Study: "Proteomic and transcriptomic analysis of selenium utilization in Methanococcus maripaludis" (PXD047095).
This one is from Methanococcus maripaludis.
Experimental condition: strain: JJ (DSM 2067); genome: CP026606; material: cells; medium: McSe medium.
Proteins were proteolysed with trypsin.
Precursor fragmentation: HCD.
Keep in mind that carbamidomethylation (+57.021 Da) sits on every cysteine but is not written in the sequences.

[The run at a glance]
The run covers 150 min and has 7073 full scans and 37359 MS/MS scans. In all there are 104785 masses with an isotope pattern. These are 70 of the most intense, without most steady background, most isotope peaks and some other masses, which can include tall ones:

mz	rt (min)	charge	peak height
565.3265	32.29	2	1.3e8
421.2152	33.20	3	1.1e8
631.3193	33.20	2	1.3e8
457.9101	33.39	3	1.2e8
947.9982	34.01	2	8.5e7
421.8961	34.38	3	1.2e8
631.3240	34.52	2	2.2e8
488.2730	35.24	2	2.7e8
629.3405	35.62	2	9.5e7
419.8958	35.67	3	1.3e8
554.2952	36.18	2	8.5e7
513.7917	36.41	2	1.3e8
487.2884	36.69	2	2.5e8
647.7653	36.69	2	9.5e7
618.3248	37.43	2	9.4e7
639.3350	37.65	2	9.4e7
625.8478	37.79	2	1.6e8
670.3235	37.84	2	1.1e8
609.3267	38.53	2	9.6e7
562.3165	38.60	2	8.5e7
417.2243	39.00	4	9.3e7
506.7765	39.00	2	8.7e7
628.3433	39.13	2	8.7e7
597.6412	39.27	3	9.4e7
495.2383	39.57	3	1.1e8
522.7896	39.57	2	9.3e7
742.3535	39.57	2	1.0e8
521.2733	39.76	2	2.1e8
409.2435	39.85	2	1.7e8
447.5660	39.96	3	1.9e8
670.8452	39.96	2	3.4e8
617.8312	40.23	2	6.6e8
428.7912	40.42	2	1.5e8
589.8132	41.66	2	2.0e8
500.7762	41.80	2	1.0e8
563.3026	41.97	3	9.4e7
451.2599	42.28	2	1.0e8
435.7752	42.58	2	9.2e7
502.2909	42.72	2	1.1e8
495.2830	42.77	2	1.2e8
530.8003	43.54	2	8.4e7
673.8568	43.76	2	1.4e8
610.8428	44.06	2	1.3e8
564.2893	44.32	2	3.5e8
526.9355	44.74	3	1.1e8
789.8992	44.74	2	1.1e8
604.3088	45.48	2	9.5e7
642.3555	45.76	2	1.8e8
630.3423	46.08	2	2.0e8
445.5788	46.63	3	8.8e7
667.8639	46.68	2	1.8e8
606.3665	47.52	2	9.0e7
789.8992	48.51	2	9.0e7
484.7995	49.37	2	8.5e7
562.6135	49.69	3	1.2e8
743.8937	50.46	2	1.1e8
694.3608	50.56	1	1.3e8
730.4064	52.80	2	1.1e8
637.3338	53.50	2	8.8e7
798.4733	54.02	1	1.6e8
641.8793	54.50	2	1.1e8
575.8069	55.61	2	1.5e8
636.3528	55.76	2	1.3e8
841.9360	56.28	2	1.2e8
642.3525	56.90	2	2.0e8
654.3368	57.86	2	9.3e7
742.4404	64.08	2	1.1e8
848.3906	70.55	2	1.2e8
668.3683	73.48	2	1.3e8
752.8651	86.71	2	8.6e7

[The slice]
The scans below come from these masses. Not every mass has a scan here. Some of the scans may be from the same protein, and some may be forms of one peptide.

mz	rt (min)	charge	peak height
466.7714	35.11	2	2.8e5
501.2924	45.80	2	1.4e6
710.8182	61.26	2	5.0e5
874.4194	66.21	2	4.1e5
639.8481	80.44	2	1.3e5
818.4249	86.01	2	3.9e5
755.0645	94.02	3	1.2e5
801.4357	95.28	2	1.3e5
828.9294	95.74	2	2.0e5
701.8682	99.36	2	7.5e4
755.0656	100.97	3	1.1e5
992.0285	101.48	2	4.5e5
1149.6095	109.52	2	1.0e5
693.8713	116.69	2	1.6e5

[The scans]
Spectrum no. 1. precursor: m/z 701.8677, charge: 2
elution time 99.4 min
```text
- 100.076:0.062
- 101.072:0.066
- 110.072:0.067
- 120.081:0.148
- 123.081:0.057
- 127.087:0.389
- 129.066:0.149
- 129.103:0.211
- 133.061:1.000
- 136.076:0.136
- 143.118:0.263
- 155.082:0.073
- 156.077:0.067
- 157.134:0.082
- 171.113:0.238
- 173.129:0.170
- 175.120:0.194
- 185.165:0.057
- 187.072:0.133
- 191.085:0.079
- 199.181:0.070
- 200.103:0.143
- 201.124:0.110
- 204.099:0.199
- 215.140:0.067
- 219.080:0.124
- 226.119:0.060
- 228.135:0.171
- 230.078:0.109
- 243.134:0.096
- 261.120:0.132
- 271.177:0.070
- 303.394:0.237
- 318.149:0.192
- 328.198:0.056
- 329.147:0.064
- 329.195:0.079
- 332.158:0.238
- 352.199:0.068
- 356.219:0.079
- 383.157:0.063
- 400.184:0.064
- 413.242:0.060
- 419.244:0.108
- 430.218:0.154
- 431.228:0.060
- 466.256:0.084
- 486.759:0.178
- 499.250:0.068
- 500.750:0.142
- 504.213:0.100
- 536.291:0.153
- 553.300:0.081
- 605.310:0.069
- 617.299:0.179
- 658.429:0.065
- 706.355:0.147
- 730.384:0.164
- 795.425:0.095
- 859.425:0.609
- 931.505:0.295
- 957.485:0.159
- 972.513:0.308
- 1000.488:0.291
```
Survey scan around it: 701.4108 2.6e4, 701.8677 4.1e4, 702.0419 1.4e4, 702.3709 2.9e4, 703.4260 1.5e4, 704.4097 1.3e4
Peak assignments: 133.06 -> y1, 204.10 -> y2, 261.12 -> y3, 332.16 -> y4, 431.23 -> y5, 219.08 -> b2, 318.15 -> b3, 504.21 -> b5, 617.30 -> b6, 730.38 -> b7, 859.43 -> b8, 972.51 -> b9, 187.07 -> y2-17, 155.08 -> b2-64, 553.30 -> b6-64, 795.43 -> b8-64, 191.09 -> a2, 200.10 -> internal-AGA, 228.14 -> internal-AVG, 356.22 -> internal-EIL, 413.24 -> internal-GEIL
Interpretation: M[Oxidation]AVGEILEIVAGAN
Reliability: high
Also possible: none found
Source protein: Sulfur transfer protein SirA (MMJJ_12030, A0A2L1CB63)

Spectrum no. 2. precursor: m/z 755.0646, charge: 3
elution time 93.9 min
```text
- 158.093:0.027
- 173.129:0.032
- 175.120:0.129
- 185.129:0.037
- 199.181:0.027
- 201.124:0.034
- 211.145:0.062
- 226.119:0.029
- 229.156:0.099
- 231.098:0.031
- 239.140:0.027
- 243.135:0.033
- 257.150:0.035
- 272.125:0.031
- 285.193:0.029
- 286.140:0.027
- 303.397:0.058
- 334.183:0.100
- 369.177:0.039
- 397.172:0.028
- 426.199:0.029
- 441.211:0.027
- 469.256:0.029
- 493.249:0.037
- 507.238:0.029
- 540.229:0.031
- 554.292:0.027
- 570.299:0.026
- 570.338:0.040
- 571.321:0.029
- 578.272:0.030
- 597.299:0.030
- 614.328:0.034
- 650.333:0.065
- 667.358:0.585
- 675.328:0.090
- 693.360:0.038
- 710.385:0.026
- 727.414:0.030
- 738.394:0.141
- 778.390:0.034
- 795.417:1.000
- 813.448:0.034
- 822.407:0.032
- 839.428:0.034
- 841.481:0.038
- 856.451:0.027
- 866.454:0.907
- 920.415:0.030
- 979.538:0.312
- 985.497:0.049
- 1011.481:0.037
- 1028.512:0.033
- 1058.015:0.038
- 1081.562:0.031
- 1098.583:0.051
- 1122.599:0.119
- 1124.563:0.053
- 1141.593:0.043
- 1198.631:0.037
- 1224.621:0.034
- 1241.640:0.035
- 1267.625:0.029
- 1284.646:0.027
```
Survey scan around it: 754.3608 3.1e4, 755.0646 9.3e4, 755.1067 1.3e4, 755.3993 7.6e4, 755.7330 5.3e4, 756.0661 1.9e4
Peak assignments: 175.12 -> y1, 469.26 -> y3, 667.36 -> y5, 334.18 -> y5^2+, 738.39 -> y6, 795.42 -> y7, 866.45 -> y8, 979.54 -> y9, 272.13 -> b3, 493.25 -> b8^2+, 1284.65 -> b11, 158.09 -> y1-17, 650.33 -> y5-17, 778.39 -> y7-17, 185.13 -> internal-IA, 226.12 -> internal-GAP, 243.14 -> internal-LE, 286.14 -> internal-DGI
Interpretation: GVDK[Succinyl]KLEDGIEIAGAPTFFR
Reliability: low
Also possible: GVDKK[Succinyl]LEDGIEIAGAPTFFR, low
The peaks do not settle the modification site.
Source protein: Sulfur transfer protein SirA (MMJJ_12030, A0A2L1CB63)

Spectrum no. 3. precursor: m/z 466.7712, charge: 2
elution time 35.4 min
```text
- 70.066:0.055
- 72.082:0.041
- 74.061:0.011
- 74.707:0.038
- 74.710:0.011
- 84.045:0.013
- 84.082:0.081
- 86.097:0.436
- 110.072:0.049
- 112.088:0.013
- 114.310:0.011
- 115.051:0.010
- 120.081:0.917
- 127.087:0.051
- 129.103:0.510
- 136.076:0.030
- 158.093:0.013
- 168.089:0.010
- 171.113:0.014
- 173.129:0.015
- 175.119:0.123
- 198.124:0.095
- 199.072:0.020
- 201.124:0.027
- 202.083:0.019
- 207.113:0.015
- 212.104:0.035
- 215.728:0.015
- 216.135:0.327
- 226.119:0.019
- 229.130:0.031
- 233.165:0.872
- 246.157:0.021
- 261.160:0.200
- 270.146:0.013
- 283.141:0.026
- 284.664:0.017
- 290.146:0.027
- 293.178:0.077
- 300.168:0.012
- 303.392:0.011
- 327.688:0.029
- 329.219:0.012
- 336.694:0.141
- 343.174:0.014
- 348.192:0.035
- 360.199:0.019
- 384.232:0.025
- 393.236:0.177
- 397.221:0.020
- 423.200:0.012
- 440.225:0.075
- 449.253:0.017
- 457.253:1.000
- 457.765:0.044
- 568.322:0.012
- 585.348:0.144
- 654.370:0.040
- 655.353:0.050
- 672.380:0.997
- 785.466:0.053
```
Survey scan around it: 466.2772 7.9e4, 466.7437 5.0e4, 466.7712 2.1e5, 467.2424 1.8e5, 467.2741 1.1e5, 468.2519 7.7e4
Peak assignments: 175.12 -> y1, 246.16 -> y2, 360.20 -> y3, 457.25 -> y4, 229.13 -> y4^2+, 585.35 -> y5, 293.18 -> y5^2+, 672.38 -> y6, 336.69 -> y6^2+, 785.47 -> y7, 393.24 -> y7^2+, 261.16 -> b2, 348.19 -> b3, 158.09 -> y1-17, 343.17 -> y3-17, 440.23 -> y4-17, 568.32 -> y5-17, 284.66 -> y5-17^2+, 654.37 -> y6-18, 655.35 -> y6-17, 327.69 -> y6-18^2+, 384.23 -> y7-18^2+, 233.17 -> a2, 457.77 -> precursor-18^2+, 173.13 -> internal-LS-28, 198.12 -> internal-SK-18, 201.12 -> internal-LS, 212.10 -> internal-PN, 216.14 -> internal-SK, 283.14 -> internal-PNA, 329.22 -> internal-LSK, 70.07 -> imm P, 84.08 -> imm K-17, 86.10 -> imm L/I, 112.09 -> imm R-17, 120.08 -> imm F
Interpretation: FLSKPNAR
Reliability: high
Also possible: none found
Source protein: Sulfur transfer protein SirA (MMJJ_12030, A0A2L1CB63)

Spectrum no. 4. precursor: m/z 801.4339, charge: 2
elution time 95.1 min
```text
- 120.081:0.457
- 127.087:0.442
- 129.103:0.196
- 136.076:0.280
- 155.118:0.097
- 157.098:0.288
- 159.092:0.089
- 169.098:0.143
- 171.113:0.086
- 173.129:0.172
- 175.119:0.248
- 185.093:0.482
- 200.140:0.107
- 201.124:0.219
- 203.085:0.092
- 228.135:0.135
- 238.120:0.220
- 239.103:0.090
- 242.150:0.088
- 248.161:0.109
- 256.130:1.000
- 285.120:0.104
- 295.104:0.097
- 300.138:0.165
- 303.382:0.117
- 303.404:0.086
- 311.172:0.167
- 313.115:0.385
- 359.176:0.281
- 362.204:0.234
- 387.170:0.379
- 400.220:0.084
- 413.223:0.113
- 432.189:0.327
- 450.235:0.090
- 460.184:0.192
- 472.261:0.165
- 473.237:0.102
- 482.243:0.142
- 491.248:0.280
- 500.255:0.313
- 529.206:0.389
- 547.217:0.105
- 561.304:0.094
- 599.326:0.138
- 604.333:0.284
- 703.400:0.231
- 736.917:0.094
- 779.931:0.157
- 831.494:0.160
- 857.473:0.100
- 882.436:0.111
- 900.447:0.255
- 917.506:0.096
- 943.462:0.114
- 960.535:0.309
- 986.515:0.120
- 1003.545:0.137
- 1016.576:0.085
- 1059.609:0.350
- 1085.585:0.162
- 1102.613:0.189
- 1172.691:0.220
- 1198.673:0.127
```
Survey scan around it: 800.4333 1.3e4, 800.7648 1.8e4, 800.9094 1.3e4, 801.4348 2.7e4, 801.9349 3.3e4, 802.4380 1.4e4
Peak assignments: 248.16 -> y2, 362.20 -> y3, 491.25 -> y4, 604.33 -> y5, 703.40 -> y6, 1003.55 -> y8, 1102.61 -> y9, 185.09 -> b2, 256.13 -> b3, 387.17 -> b4, 500.26 -> b5, 599.33 -> b6, 450.24 -> b8^2+, 129.10 -> y1-18, 473.24 -> y4-18, 857.47 -> y7-17, 986.52 -> y8-17, 1085.59 -> y9-17, 1198.67 -> y10-17, 238.12 -> b3-18, 482.24 -> b5-18, 882.44 -> b8-17, 157.10 -> a2, 228.14 -> a3, 359.18 -> a4, 472.26 -> a5, 169.10 -> internal-PA, 203.09 -> internal-AM, 300.14 -> internal-PAM, 400.22 -> internal-VEK[Carbamyl], 413.22 -> internal-PAML
Interpretation: SPAMLVEK[Carbamyl]VIENTK
Reliability: fairly high
Also possible: none found
Source protein: Sulfur transfer protein SirA (MMJJ_12030, A0A2L1CB63)

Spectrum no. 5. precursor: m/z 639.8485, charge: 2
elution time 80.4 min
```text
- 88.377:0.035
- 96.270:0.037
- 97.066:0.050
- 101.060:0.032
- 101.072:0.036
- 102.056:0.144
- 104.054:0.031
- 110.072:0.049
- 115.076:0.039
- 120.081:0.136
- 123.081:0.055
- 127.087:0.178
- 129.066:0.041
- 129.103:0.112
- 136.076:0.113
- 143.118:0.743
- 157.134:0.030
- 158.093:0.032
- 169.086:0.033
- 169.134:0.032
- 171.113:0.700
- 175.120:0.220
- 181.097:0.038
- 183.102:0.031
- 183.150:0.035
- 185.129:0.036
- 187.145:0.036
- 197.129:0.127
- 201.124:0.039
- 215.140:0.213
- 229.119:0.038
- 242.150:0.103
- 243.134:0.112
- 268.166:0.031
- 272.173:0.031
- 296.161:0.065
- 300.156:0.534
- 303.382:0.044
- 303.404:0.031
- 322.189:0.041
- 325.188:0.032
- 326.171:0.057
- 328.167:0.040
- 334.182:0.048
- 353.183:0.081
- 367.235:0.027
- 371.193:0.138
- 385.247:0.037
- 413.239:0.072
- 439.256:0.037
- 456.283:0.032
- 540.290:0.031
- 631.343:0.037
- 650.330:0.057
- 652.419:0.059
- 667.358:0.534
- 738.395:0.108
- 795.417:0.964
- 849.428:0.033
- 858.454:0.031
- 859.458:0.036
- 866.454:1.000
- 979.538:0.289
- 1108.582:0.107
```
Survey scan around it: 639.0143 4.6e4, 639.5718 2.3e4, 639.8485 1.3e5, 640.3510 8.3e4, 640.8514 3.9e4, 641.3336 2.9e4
Peak assignments: 175.12 -> y1, 322.19 -> y2, 667.36 -> y5, 738.40 -> y6, 795.42 -> y7, 866.45 -> y8, 979.54 -> y9, 1108.58 -> y10, 171.11 -> b2, 300.16 -> b3, 413.24 -> b4, 158.09 -> y1-17, 650.33 -> y5-17, 849.43 -> y8-17, 143.12 -> a2, 385.25 -> a4, 101.07 -> internal-AG-28, 129.07 -> internal-AG, 157.13 -> internal-IA-28, 185.13 -> internal-IA, 215.14 -> internal-IE-28, 242.15 -> internal-IAG, 243.13 -> internal-IE, 371.19 -> internal-EIAG, 102.06 -> imm E, 120.08 -> imm F
Interpretation: GIEIAGAPTFFR
Reliability: high
Also possible: none found
Source protein: Sulfur transfer protein SirA (MMJJ_12030, A0A2L1CB63)

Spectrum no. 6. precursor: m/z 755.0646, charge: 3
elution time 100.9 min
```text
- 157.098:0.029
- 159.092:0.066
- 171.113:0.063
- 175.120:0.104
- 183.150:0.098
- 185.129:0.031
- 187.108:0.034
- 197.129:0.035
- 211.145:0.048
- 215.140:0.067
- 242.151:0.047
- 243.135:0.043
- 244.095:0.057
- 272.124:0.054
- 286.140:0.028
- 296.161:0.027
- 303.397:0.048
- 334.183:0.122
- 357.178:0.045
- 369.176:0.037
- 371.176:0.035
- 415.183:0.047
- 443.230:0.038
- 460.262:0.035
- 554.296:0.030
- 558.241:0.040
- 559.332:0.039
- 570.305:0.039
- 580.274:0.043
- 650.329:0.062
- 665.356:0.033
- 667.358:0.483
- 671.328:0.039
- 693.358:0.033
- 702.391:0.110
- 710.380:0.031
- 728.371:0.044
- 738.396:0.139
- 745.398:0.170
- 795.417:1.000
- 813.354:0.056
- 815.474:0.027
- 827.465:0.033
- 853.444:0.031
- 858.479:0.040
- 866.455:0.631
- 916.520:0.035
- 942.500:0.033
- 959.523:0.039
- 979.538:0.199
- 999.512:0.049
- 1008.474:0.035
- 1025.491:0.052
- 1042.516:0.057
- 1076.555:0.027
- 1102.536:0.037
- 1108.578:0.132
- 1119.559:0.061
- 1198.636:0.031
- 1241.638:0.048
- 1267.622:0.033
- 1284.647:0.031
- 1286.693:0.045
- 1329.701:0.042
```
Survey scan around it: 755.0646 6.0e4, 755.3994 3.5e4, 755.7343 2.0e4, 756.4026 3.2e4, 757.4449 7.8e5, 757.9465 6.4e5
Against scan 5, the neutral mass is about 984.49 Da heavier. Recurring here: scan 5's y1, y5, y6, y7, y8, y9 and y10. Moved by the same mass: that scan's b3 to 1284.65 (b11 here).
Peak assignments: 175.12 -> y1, 570.31 -> y4, 667.36 -> y5, 334.18 -> y5^2+, 738.40 -> y6, 795.42 -> y7, 866.46 -> y8, 979.54 -> y9, 1108.58 -> y10, 157.10 -> b2, 272.12 -> b3, 1042.52 -> b9, 1284.65 -> b11, 650.33 -> y5-17, 1025.49 -> b9-17, 171.11 -> internal-GI, 185.13 -> internal-IA, 215.14 -> internal-LE-28, 242.15 -> internal-IAG, 243.14 -> internal-LE, 286.14 -> internal-DGI, 415.18 -> internal-LEDG
Interpretation: GVDK[Succinyl]KLEDGIEIAGAPTFFR
Reliability: low
Also possible: GVDKK[Succinyl]LEDGIEIAGAPTFFR, low
The peaks do not settle the modification site.
Source protein: Sulfur transfer protein SirA (MMJJ_12030, A0A2L1CB63)

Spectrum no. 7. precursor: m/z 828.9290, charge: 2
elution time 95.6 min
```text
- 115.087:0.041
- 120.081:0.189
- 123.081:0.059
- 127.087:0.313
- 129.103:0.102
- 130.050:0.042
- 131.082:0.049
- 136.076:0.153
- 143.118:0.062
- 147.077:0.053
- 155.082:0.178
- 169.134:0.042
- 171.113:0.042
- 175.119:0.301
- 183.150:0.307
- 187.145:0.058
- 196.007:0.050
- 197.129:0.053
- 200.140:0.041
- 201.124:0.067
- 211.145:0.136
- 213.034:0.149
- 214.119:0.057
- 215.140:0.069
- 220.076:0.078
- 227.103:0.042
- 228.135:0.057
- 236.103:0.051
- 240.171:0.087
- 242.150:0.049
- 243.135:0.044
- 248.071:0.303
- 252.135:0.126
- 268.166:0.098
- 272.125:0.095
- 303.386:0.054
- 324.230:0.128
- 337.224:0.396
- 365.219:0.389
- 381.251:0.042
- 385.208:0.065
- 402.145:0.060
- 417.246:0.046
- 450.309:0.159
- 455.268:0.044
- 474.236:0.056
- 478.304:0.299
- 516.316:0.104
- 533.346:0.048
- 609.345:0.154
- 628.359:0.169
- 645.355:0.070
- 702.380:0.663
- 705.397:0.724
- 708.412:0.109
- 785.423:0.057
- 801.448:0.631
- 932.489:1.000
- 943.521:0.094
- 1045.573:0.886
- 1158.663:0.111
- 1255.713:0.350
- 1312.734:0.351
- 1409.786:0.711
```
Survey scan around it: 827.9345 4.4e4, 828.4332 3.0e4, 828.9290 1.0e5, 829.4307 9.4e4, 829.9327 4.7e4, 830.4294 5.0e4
Peak assignments: 175.12 -> y1, 417.25 -> y3, 516.32 -> y4, 645.36 -> y5, 702.38 -> y6, 801.45 -> y7, 932.49 -> y8, 1045.57 -> y9, 1158.66 -> y10, 1255.71 -> y11, 628.36 -> y11^2+, 1312.73 -> y12, 1409.79 -> y13, 705.40 -> y13^2+, 248.07 -> b2, 402.15 -> b4, 220.08 -> a2, 127.09 -> internal-PG-28, 155.08 -> internal-PG, 183.15 -> internal-PI-28, 211.15 -> internal-PI, 215.14 -> internal-LE-28, 243.14 -> internal-LE, 252.14 -> internal-PGP, 268.17 -> internal-GPI, 324.23 -> internal-PIL, 365.22 -> internal-PGPI, 381.25 -> internal-GPIL, 385.21 -> internal-VGEV, 455.27 -> internal-PILM, 478.30 -> internal-PGPIL, 609.35 -> internal-PGPILM
Interpretation: SCPGPILMVGEVLER
Reliability: high
Also possible: none found
Source protein: Sulfur transfer protein SirA (MMJJ_12030, A0A2L1CB63)

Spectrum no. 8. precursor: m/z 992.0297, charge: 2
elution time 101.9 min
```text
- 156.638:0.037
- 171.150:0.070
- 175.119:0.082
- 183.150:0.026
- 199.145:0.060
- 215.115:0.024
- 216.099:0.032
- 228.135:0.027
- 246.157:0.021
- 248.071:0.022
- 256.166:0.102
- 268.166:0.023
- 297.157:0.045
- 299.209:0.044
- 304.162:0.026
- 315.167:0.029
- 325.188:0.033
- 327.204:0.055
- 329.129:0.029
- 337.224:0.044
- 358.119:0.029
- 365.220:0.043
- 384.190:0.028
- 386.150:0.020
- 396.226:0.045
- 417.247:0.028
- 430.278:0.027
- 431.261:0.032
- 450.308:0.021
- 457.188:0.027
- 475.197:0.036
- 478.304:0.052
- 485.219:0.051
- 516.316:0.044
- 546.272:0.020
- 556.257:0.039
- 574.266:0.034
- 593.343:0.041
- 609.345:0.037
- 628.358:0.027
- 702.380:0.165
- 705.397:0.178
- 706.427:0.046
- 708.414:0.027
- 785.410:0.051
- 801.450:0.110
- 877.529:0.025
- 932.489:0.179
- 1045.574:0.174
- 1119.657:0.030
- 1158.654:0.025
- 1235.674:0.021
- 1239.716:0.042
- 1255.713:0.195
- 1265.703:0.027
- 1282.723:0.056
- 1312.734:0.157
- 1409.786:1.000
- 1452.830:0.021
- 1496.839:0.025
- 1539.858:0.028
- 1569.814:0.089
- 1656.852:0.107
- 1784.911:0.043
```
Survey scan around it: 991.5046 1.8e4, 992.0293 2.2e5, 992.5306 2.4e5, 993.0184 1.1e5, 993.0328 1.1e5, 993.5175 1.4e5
Against scan 7, this peptide measures about 326.20 Da heavier. Shared peaks include scan 7's y8, y9, y10, y11, y11^2+, y12, y13 and y13^2+. Shifted by that mass: that scan's b2 to 574.27 (b6 here).
Peak assignments: 175.12 -> y1, 304.16 -> y2, 417.25 -> y3, 516.32 -> y4, 702.38 -> y6, 801.45 -> y7, 932.49 -> y8, 1045.57 -> y9, 1158.65 -> y10, 1255.71 -> y11, 628.36 -> y11^2+, 1312.73 -> y12, 1409.79 -> y13, 705.40 -> y13^2+, 1569.81 -> y14, 785.41 -> y14^2+, 1656.85 -> y15, 1784.91 -> y17, 199.15 -> b2, 256.17 -> b3, 327.20 -> b4, 574.27 -> b6, 396.23 -> b5-18, 556.26 -> b6-18, 171.15 -> a2, 299.21 -> a4, 546.27 -> a6, 216.10 -> internal-GAS, 228.14 -> internal-VGA, 248.07 -> internal-SC, 268.17 -> internal-GPI, 315.17 -> internal-VGAS, 365.22 -> internal-PGPI, 478.30 -> internal-PGPIL, 609.35 -> internal-PGPILM
Interpretation: VVGASCPGPILMVGEVLER
Reliability: high
Also possible: none found
Source protein: Sulfur transfer protein SirA (MMJJ_12030, A0A2L1CB63)

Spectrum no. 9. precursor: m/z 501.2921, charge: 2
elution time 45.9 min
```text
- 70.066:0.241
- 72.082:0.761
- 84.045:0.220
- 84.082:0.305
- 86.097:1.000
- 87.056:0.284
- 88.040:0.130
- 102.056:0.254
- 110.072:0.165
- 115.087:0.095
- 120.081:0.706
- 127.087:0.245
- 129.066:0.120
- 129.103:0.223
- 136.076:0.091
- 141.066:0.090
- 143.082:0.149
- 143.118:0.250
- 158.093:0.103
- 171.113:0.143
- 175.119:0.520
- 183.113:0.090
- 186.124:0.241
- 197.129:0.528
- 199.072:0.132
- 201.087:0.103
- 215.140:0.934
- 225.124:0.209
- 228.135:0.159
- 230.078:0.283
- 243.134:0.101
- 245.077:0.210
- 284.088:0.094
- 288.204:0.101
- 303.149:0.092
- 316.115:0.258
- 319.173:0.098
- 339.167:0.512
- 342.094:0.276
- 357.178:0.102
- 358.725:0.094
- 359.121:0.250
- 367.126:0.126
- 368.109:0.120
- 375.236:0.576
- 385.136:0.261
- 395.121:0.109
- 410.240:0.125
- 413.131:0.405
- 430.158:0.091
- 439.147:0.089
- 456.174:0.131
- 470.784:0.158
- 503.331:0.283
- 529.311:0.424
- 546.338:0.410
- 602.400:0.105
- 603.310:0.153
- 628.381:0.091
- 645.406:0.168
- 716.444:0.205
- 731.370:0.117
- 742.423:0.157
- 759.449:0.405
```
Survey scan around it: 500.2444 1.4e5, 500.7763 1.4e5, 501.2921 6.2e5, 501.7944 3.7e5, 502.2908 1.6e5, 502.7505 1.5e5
Peak assignments: 175.12 -> y1, 288.20 -> y2, 375.24 -> y3, 546.34 -> y4, 645.41 -> y5, 759.45 -> y6, 243.13 -> b2, 357.18 -> b3, 158.09 -> y1-17, 529.31 -> y4-17, 628.38 -> y5-17, 742.42 -> y6-17, 225.12 -> b2-18, 339.17 -> b3-18, 102.06 -> a1, 215.14 -> a2, 228.14 -> internal-IN, 72.08 -> imm V, 84.05 -> imm E-18, 86.10 -> imm L/I, 87.06 -> imm N
Interpretation: EINVK[Carbamyl]SLR
Reliability: fairly high
Also possible: none found
Source protein: Sulfur transfer protein SirA (MMJJ_12030, A0A2L1CB63)

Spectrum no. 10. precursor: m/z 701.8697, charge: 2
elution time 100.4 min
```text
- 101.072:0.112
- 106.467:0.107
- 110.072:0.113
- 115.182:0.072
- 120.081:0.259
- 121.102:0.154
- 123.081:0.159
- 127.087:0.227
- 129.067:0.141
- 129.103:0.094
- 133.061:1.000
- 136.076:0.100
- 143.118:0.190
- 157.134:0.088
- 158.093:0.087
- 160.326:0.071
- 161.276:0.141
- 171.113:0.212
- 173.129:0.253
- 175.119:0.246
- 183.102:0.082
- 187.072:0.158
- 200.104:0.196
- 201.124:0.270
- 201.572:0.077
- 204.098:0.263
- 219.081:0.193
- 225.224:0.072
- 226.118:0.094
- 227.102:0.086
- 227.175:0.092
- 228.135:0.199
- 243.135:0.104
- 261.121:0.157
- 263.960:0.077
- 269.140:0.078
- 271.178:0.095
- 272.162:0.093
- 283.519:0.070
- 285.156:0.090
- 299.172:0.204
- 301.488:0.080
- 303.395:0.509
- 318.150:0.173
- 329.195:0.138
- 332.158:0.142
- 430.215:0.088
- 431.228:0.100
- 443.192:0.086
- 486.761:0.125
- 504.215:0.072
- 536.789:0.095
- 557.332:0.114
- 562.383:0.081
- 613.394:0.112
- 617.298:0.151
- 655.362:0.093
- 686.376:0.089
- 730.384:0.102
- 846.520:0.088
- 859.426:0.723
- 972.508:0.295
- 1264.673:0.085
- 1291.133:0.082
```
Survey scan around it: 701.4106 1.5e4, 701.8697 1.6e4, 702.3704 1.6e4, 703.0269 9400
The same precursor as scan 1. The peaks in common include scan 1's b7, b8, b9, y1, y2, y3, y4 and y5.
Peak assignments: 133.06 -> y1, 204.10 -> y2, 261.12 -> y3, 332.16 -> y4, 431.23 -> y5, 219.08 -> b2, 318.15 -> b3, 504.22 -> b5, 617.30 -> b6, 730.38 -> b7, 859.43 -> b8, 972.51 -> b9, 187.07 -> y2-17, 200.10 -> internal-AGA, 228.14 -> internal-AVG, 299.17 -> internal-VAGA
Interpretation: M[Oxidation]AVGEILEIVAGAN
Reliability: high
Also possible: none found
Source protein: Sulfur transfer protein SirA (MMJJ_12030, A0A2L1CB63)

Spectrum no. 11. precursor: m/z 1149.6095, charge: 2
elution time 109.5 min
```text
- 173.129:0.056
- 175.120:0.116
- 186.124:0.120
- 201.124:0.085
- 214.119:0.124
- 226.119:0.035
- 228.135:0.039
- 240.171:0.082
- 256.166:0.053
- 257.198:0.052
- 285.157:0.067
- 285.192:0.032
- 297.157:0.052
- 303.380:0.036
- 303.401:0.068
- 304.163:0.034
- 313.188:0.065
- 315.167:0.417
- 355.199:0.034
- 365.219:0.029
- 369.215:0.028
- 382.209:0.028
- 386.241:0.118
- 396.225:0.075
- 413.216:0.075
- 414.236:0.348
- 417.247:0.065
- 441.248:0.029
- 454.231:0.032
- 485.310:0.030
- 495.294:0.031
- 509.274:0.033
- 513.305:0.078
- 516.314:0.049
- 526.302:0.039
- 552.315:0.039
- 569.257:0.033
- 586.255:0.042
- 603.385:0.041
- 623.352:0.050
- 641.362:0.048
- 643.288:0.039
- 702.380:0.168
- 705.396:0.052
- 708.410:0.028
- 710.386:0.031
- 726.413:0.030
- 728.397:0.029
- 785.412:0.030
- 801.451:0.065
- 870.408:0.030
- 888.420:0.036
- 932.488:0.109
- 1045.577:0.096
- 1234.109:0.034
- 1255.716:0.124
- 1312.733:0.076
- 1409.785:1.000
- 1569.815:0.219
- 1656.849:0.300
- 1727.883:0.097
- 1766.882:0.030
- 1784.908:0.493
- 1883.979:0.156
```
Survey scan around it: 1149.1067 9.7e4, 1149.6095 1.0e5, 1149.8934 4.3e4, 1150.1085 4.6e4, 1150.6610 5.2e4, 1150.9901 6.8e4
Peak assignments: 175.12 -> y1, 304.16 -> y2, 417.25 -> y3, 516.31 -> y4, 702.38 -> y6, 801.45 -> y7, 932.49 -> y8, 1045.58 -> y9, 1255.72 -> y11, 1312.73 -> y12, 1409.79 -> y13, 705.40 -> y13^2+, 1569.82 -> y14, 785.41 -> y14^2+, 1656.85 -> y15, 1727.88 -> y16, 1784.91 -> y17, 1883.98 -> y18, 201.12 -> b2, 315.17 -> b3, 414.24 -> b4, 513.31 -> b5, 641.36 -> b7, 728.40 -> b8, 888.42 -> b9, 1766.88 -> y17-18, 297.16 -> b3-18, 396.23 -> b4-18, 495.29 -> b5-18, 552.32 -> b6-18, 623.35 -> b7-18, 710.39 -> b8-18, 870.41 -> b9-18, 173.13 -> a2, 386.24 -> a4, 485.31 -> a5, 186.12 -> internal-NV-28, 214.12 -> internal-NV, 228.14 -> internal-IN, 256.17 -> internal-VVG, 313.19 -> internal-NVV, 365.22 -> internal-PGPI
Interpretation: SINVVGASCPGPILMVGEVLER picked at isotope +1
Reliability: high
Also possible: none found
Source protein: Sulfur transfer protein SirA (MMJJ_12030, A0A2L1CB63)

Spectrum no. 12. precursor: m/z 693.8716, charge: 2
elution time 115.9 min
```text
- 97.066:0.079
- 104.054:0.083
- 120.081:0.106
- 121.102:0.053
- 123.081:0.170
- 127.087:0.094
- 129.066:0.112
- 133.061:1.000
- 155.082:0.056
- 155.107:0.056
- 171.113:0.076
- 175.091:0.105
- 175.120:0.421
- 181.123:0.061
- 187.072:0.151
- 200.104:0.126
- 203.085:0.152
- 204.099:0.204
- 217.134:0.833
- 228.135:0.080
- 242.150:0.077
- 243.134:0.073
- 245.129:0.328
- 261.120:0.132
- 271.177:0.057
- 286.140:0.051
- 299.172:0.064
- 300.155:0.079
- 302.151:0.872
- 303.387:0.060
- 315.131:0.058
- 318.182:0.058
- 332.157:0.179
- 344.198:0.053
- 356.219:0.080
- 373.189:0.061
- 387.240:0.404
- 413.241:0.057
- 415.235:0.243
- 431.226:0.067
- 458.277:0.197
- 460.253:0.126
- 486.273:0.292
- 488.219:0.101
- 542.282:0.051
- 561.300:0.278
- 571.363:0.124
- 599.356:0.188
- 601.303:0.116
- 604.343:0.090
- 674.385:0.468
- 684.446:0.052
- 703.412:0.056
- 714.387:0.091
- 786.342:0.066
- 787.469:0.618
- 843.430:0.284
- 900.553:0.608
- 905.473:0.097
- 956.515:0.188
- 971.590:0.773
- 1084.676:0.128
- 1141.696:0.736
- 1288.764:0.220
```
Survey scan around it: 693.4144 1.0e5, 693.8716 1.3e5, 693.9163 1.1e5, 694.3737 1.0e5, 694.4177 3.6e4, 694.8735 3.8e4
Compared with scan 1, the neutral mass is about 15.99 Da lighter. The peaks in common include scan 1's y1, y2, y3, y4 and y5. Moved by the same mass: that scan's b2 to 203.09, b3 to 302.15, b5 to 488.22, b6 to 601.30, b7 to 714.39.
Peak assignments: 133.06 -> y1, 204.10 -> y2, 261.12 -> y3, 332.16 -> y4, 431.23 -> y5, 203.09 -> b2, 302.15 -> b3, 488.22 -> b5, 601.30 -> b6, 714.39 -> b7, 843.43 -> b8, 956.52 -> b9, 187.07 -> y2-17, 315.13 -> y4-17, 175.09 -> a2, 200.10 -> internal-AGA, 228.14 -> internal-AVG, 286.14 -> internal-VGE, 299.17 -> internal-VAGA, 300.16 -> internal-GEI, 356.22 -> internal-EIL, 413.24 -> internal-GEIL, 104.05 -> imm M
Interpretation: MAVGEILEIVAGAN
Reliability: high
Also possible: none found
Source protein: Sulfur transfer protein SirA (MMJJ_12030, A0A2L1CB63)

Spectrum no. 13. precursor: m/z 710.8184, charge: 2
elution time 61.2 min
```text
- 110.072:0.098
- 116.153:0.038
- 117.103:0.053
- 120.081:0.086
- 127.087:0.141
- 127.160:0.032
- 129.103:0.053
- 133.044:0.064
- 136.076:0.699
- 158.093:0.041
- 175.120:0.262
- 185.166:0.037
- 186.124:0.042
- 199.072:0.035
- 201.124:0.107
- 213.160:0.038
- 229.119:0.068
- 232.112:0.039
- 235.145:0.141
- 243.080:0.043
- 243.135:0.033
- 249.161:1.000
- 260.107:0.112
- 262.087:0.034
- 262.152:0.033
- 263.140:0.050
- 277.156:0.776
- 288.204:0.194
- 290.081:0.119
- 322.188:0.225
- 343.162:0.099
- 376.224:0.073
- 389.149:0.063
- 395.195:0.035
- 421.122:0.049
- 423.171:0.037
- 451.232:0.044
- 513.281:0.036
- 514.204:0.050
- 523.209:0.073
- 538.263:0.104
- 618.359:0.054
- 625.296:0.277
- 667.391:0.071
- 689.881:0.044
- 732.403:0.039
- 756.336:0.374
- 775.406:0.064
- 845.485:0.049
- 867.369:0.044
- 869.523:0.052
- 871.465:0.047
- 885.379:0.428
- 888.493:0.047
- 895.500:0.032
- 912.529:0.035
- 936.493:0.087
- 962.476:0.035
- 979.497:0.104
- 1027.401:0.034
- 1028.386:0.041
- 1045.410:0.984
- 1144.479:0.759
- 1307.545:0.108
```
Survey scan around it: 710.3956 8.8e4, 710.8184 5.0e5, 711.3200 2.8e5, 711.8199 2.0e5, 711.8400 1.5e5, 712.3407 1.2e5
Peak assignments: 175.12 -> y1, 322.19 -> y2, 451.23 -> y3, 538.26 -> y4, 625.30 -> y5, 756.34 -> y6, 885.38 -> y7, 1045.41 -> y8, 523.21 -> y8^2+, 1144.48 -> y9, 1307.55 -> y10, 277.16 -> b2, 376.22 -> b3, 158.09 -> y1-17, 867.37 -> y7-18, 1027.40 -> y8-18, 1028.39 -> y8-17, 514.20 -> y8-18^2+, 249.16 -> a2, 232.11 -> internal-VC-28, 235.15 -> internal-YV-28, 260.11 -> internal-VC, 262.09 -> internal-CE-28, 263.14 -> internal-YV, 290.08 -> internal-CE, 389.15 -> internal-VCE, 421.12 -> internal-CEM, 423.17 -> internal-YVC, 120.08 -> imm F, 133.04 -> imm C(cam), 136.08 -> imm Y
Interpretation: IYVCEMSSEFR
Reliability: high
Also possible: none found
Source protein: Sulfur transfer protein SirA (MMJJ_12030, A0A2L1CB63)

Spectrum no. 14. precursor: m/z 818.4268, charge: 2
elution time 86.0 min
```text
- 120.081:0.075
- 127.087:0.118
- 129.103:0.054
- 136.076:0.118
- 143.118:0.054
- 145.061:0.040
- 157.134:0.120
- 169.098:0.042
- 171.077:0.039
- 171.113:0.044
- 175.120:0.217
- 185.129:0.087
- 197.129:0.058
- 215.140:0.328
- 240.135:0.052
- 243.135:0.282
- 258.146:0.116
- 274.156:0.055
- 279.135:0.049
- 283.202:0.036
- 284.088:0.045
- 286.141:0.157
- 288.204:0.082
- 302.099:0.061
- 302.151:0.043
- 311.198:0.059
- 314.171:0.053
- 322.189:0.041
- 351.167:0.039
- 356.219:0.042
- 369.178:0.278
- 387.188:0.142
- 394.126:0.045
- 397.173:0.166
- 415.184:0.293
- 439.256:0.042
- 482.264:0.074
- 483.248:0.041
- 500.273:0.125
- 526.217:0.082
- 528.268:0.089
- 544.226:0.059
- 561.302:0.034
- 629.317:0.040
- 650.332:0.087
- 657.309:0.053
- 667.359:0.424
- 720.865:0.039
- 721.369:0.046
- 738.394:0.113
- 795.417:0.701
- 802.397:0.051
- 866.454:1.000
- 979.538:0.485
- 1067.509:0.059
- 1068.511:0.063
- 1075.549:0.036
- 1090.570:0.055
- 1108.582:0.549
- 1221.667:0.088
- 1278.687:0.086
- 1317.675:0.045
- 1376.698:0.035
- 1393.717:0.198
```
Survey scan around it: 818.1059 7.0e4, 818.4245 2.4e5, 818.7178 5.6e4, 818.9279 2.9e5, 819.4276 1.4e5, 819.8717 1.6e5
Against scan 5, the neutral mass is about 357.16 Da heavier. The peaks in common include scan 5's y1, y2, y5, y6, y7, y8, y9 and y10. Moved by the same mass: scan 5's b2 to 528.27 (b5 here), b3 to 657.31 (b6 here).
Peak assignments: 175.12 -> y1, 322.19 -> y2, 667.36 -> y5, 738.39 -> y6, 795.42 -> y7, 866.45 -> y8, 979.54 -> y9, 1108.58 -> y10, 1221.67 -> y11, 1278.69 -> y12, 1393.72 -> y13, 243.14 -> b2, 415.18 -> b4, 528.27 -> b5, 657.31 -> b6, 650.33 -> y5-17, 721.37 -> y6-17, 1090.57 -> y10-18, 1376.70 -> y13-17, 397.17 -> b4-18, 215.14 -> a2, 387.19 -> a4, 500.27 -> a5, 629.32 -> a6, 143.12 -> internal-GI-28, 157.13 -> internal-IA-28, 169.10 -> internal-AP, 171.11 -> internal-GI, 185.13 -> internal-IA, 284.09 -> internal-EDG-18, 286.14 -> internal-DGI, 302.10 -> internal-EDG, 314.17 -> internal-EIA, 356.22 -> internal-IEI, 120.08 -> imm F
Interpretation: LEDGIEIAGAPTFFR
Reliability: high
Also possible: none found
Source protein: Sulfur transfer protein SirA (MMJJ_12030, A0A2L1CB63)

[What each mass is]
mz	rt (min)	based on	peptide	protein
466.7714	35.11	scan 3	FLSKPNAR	Sulfur transfer protein SirA (A0A2L1CB63)
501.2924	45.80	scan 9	EINVK[Carbamyl]SLR	Sulfur transfer protein SirA (A0A2L1CB63)
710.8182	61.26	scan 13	IYVCEMSSEFR	Sulfur transfer protein SirA (A0A2L1CB63)
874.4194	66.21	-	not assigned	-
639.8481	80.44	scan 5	GIEIAGAPTFFR	Sulfur transfer protein SirA (A0A2L1CB63)
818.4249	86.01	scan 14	LEDGIEIAGAPTFFR	Sulfur transfer protein SirA (A0A2L1CB63)
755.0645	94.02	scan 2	GVDK[Succinyl]KLEDGIEIAGAPTFFR (site uncertain)	Sulfur transfer protein SirA (A0A2L1CB63)
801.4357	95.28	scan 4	SPAMLVEK[Carbamyl]VIENTK	Sulfur transfer protein SirA (A0A2L1CB63)
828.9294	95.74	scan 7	SCPGPILMVGEVLER	Sulfur transfer protein SirA (A0A2L1CB63)
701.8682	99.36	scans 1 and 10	M[Oxidation]AVGEILEIVAGAN	Sulfur transfer protein SirA (A0A2L1CB63)
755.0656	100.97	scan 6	GVDK[Succinyl]KLEDGIEIAGAPTFFR (site uncertain)	Sulfur transfer protein SirA (A0A2L1CB63)
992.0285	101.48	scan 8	VVGASCPGPILMVGEVLER	Sulfur transfer protein SirA (A0A2L1CB63)
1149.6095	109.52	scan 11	SINVVGASCPGPILMVGEVLER picked at isotope +1	Sulfur transfer protein SirA (A0A2L1CB63)
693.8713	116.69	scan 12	MAVGEILEIVAGAN	Sulfur transfer protein SirA (A0A2L1CB63)

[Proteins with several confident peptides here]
- Scans 1, 2, 3, 4, 5, 6, 7, 8, 9, 10, 11, 12, 13 and 14: 11 peptides of Sulfur transfer protein SirA (MMJJ_12030, A0A2L1CB63). These scans cover residues 19-40, 87-122 and 244-282 of its 286 residues.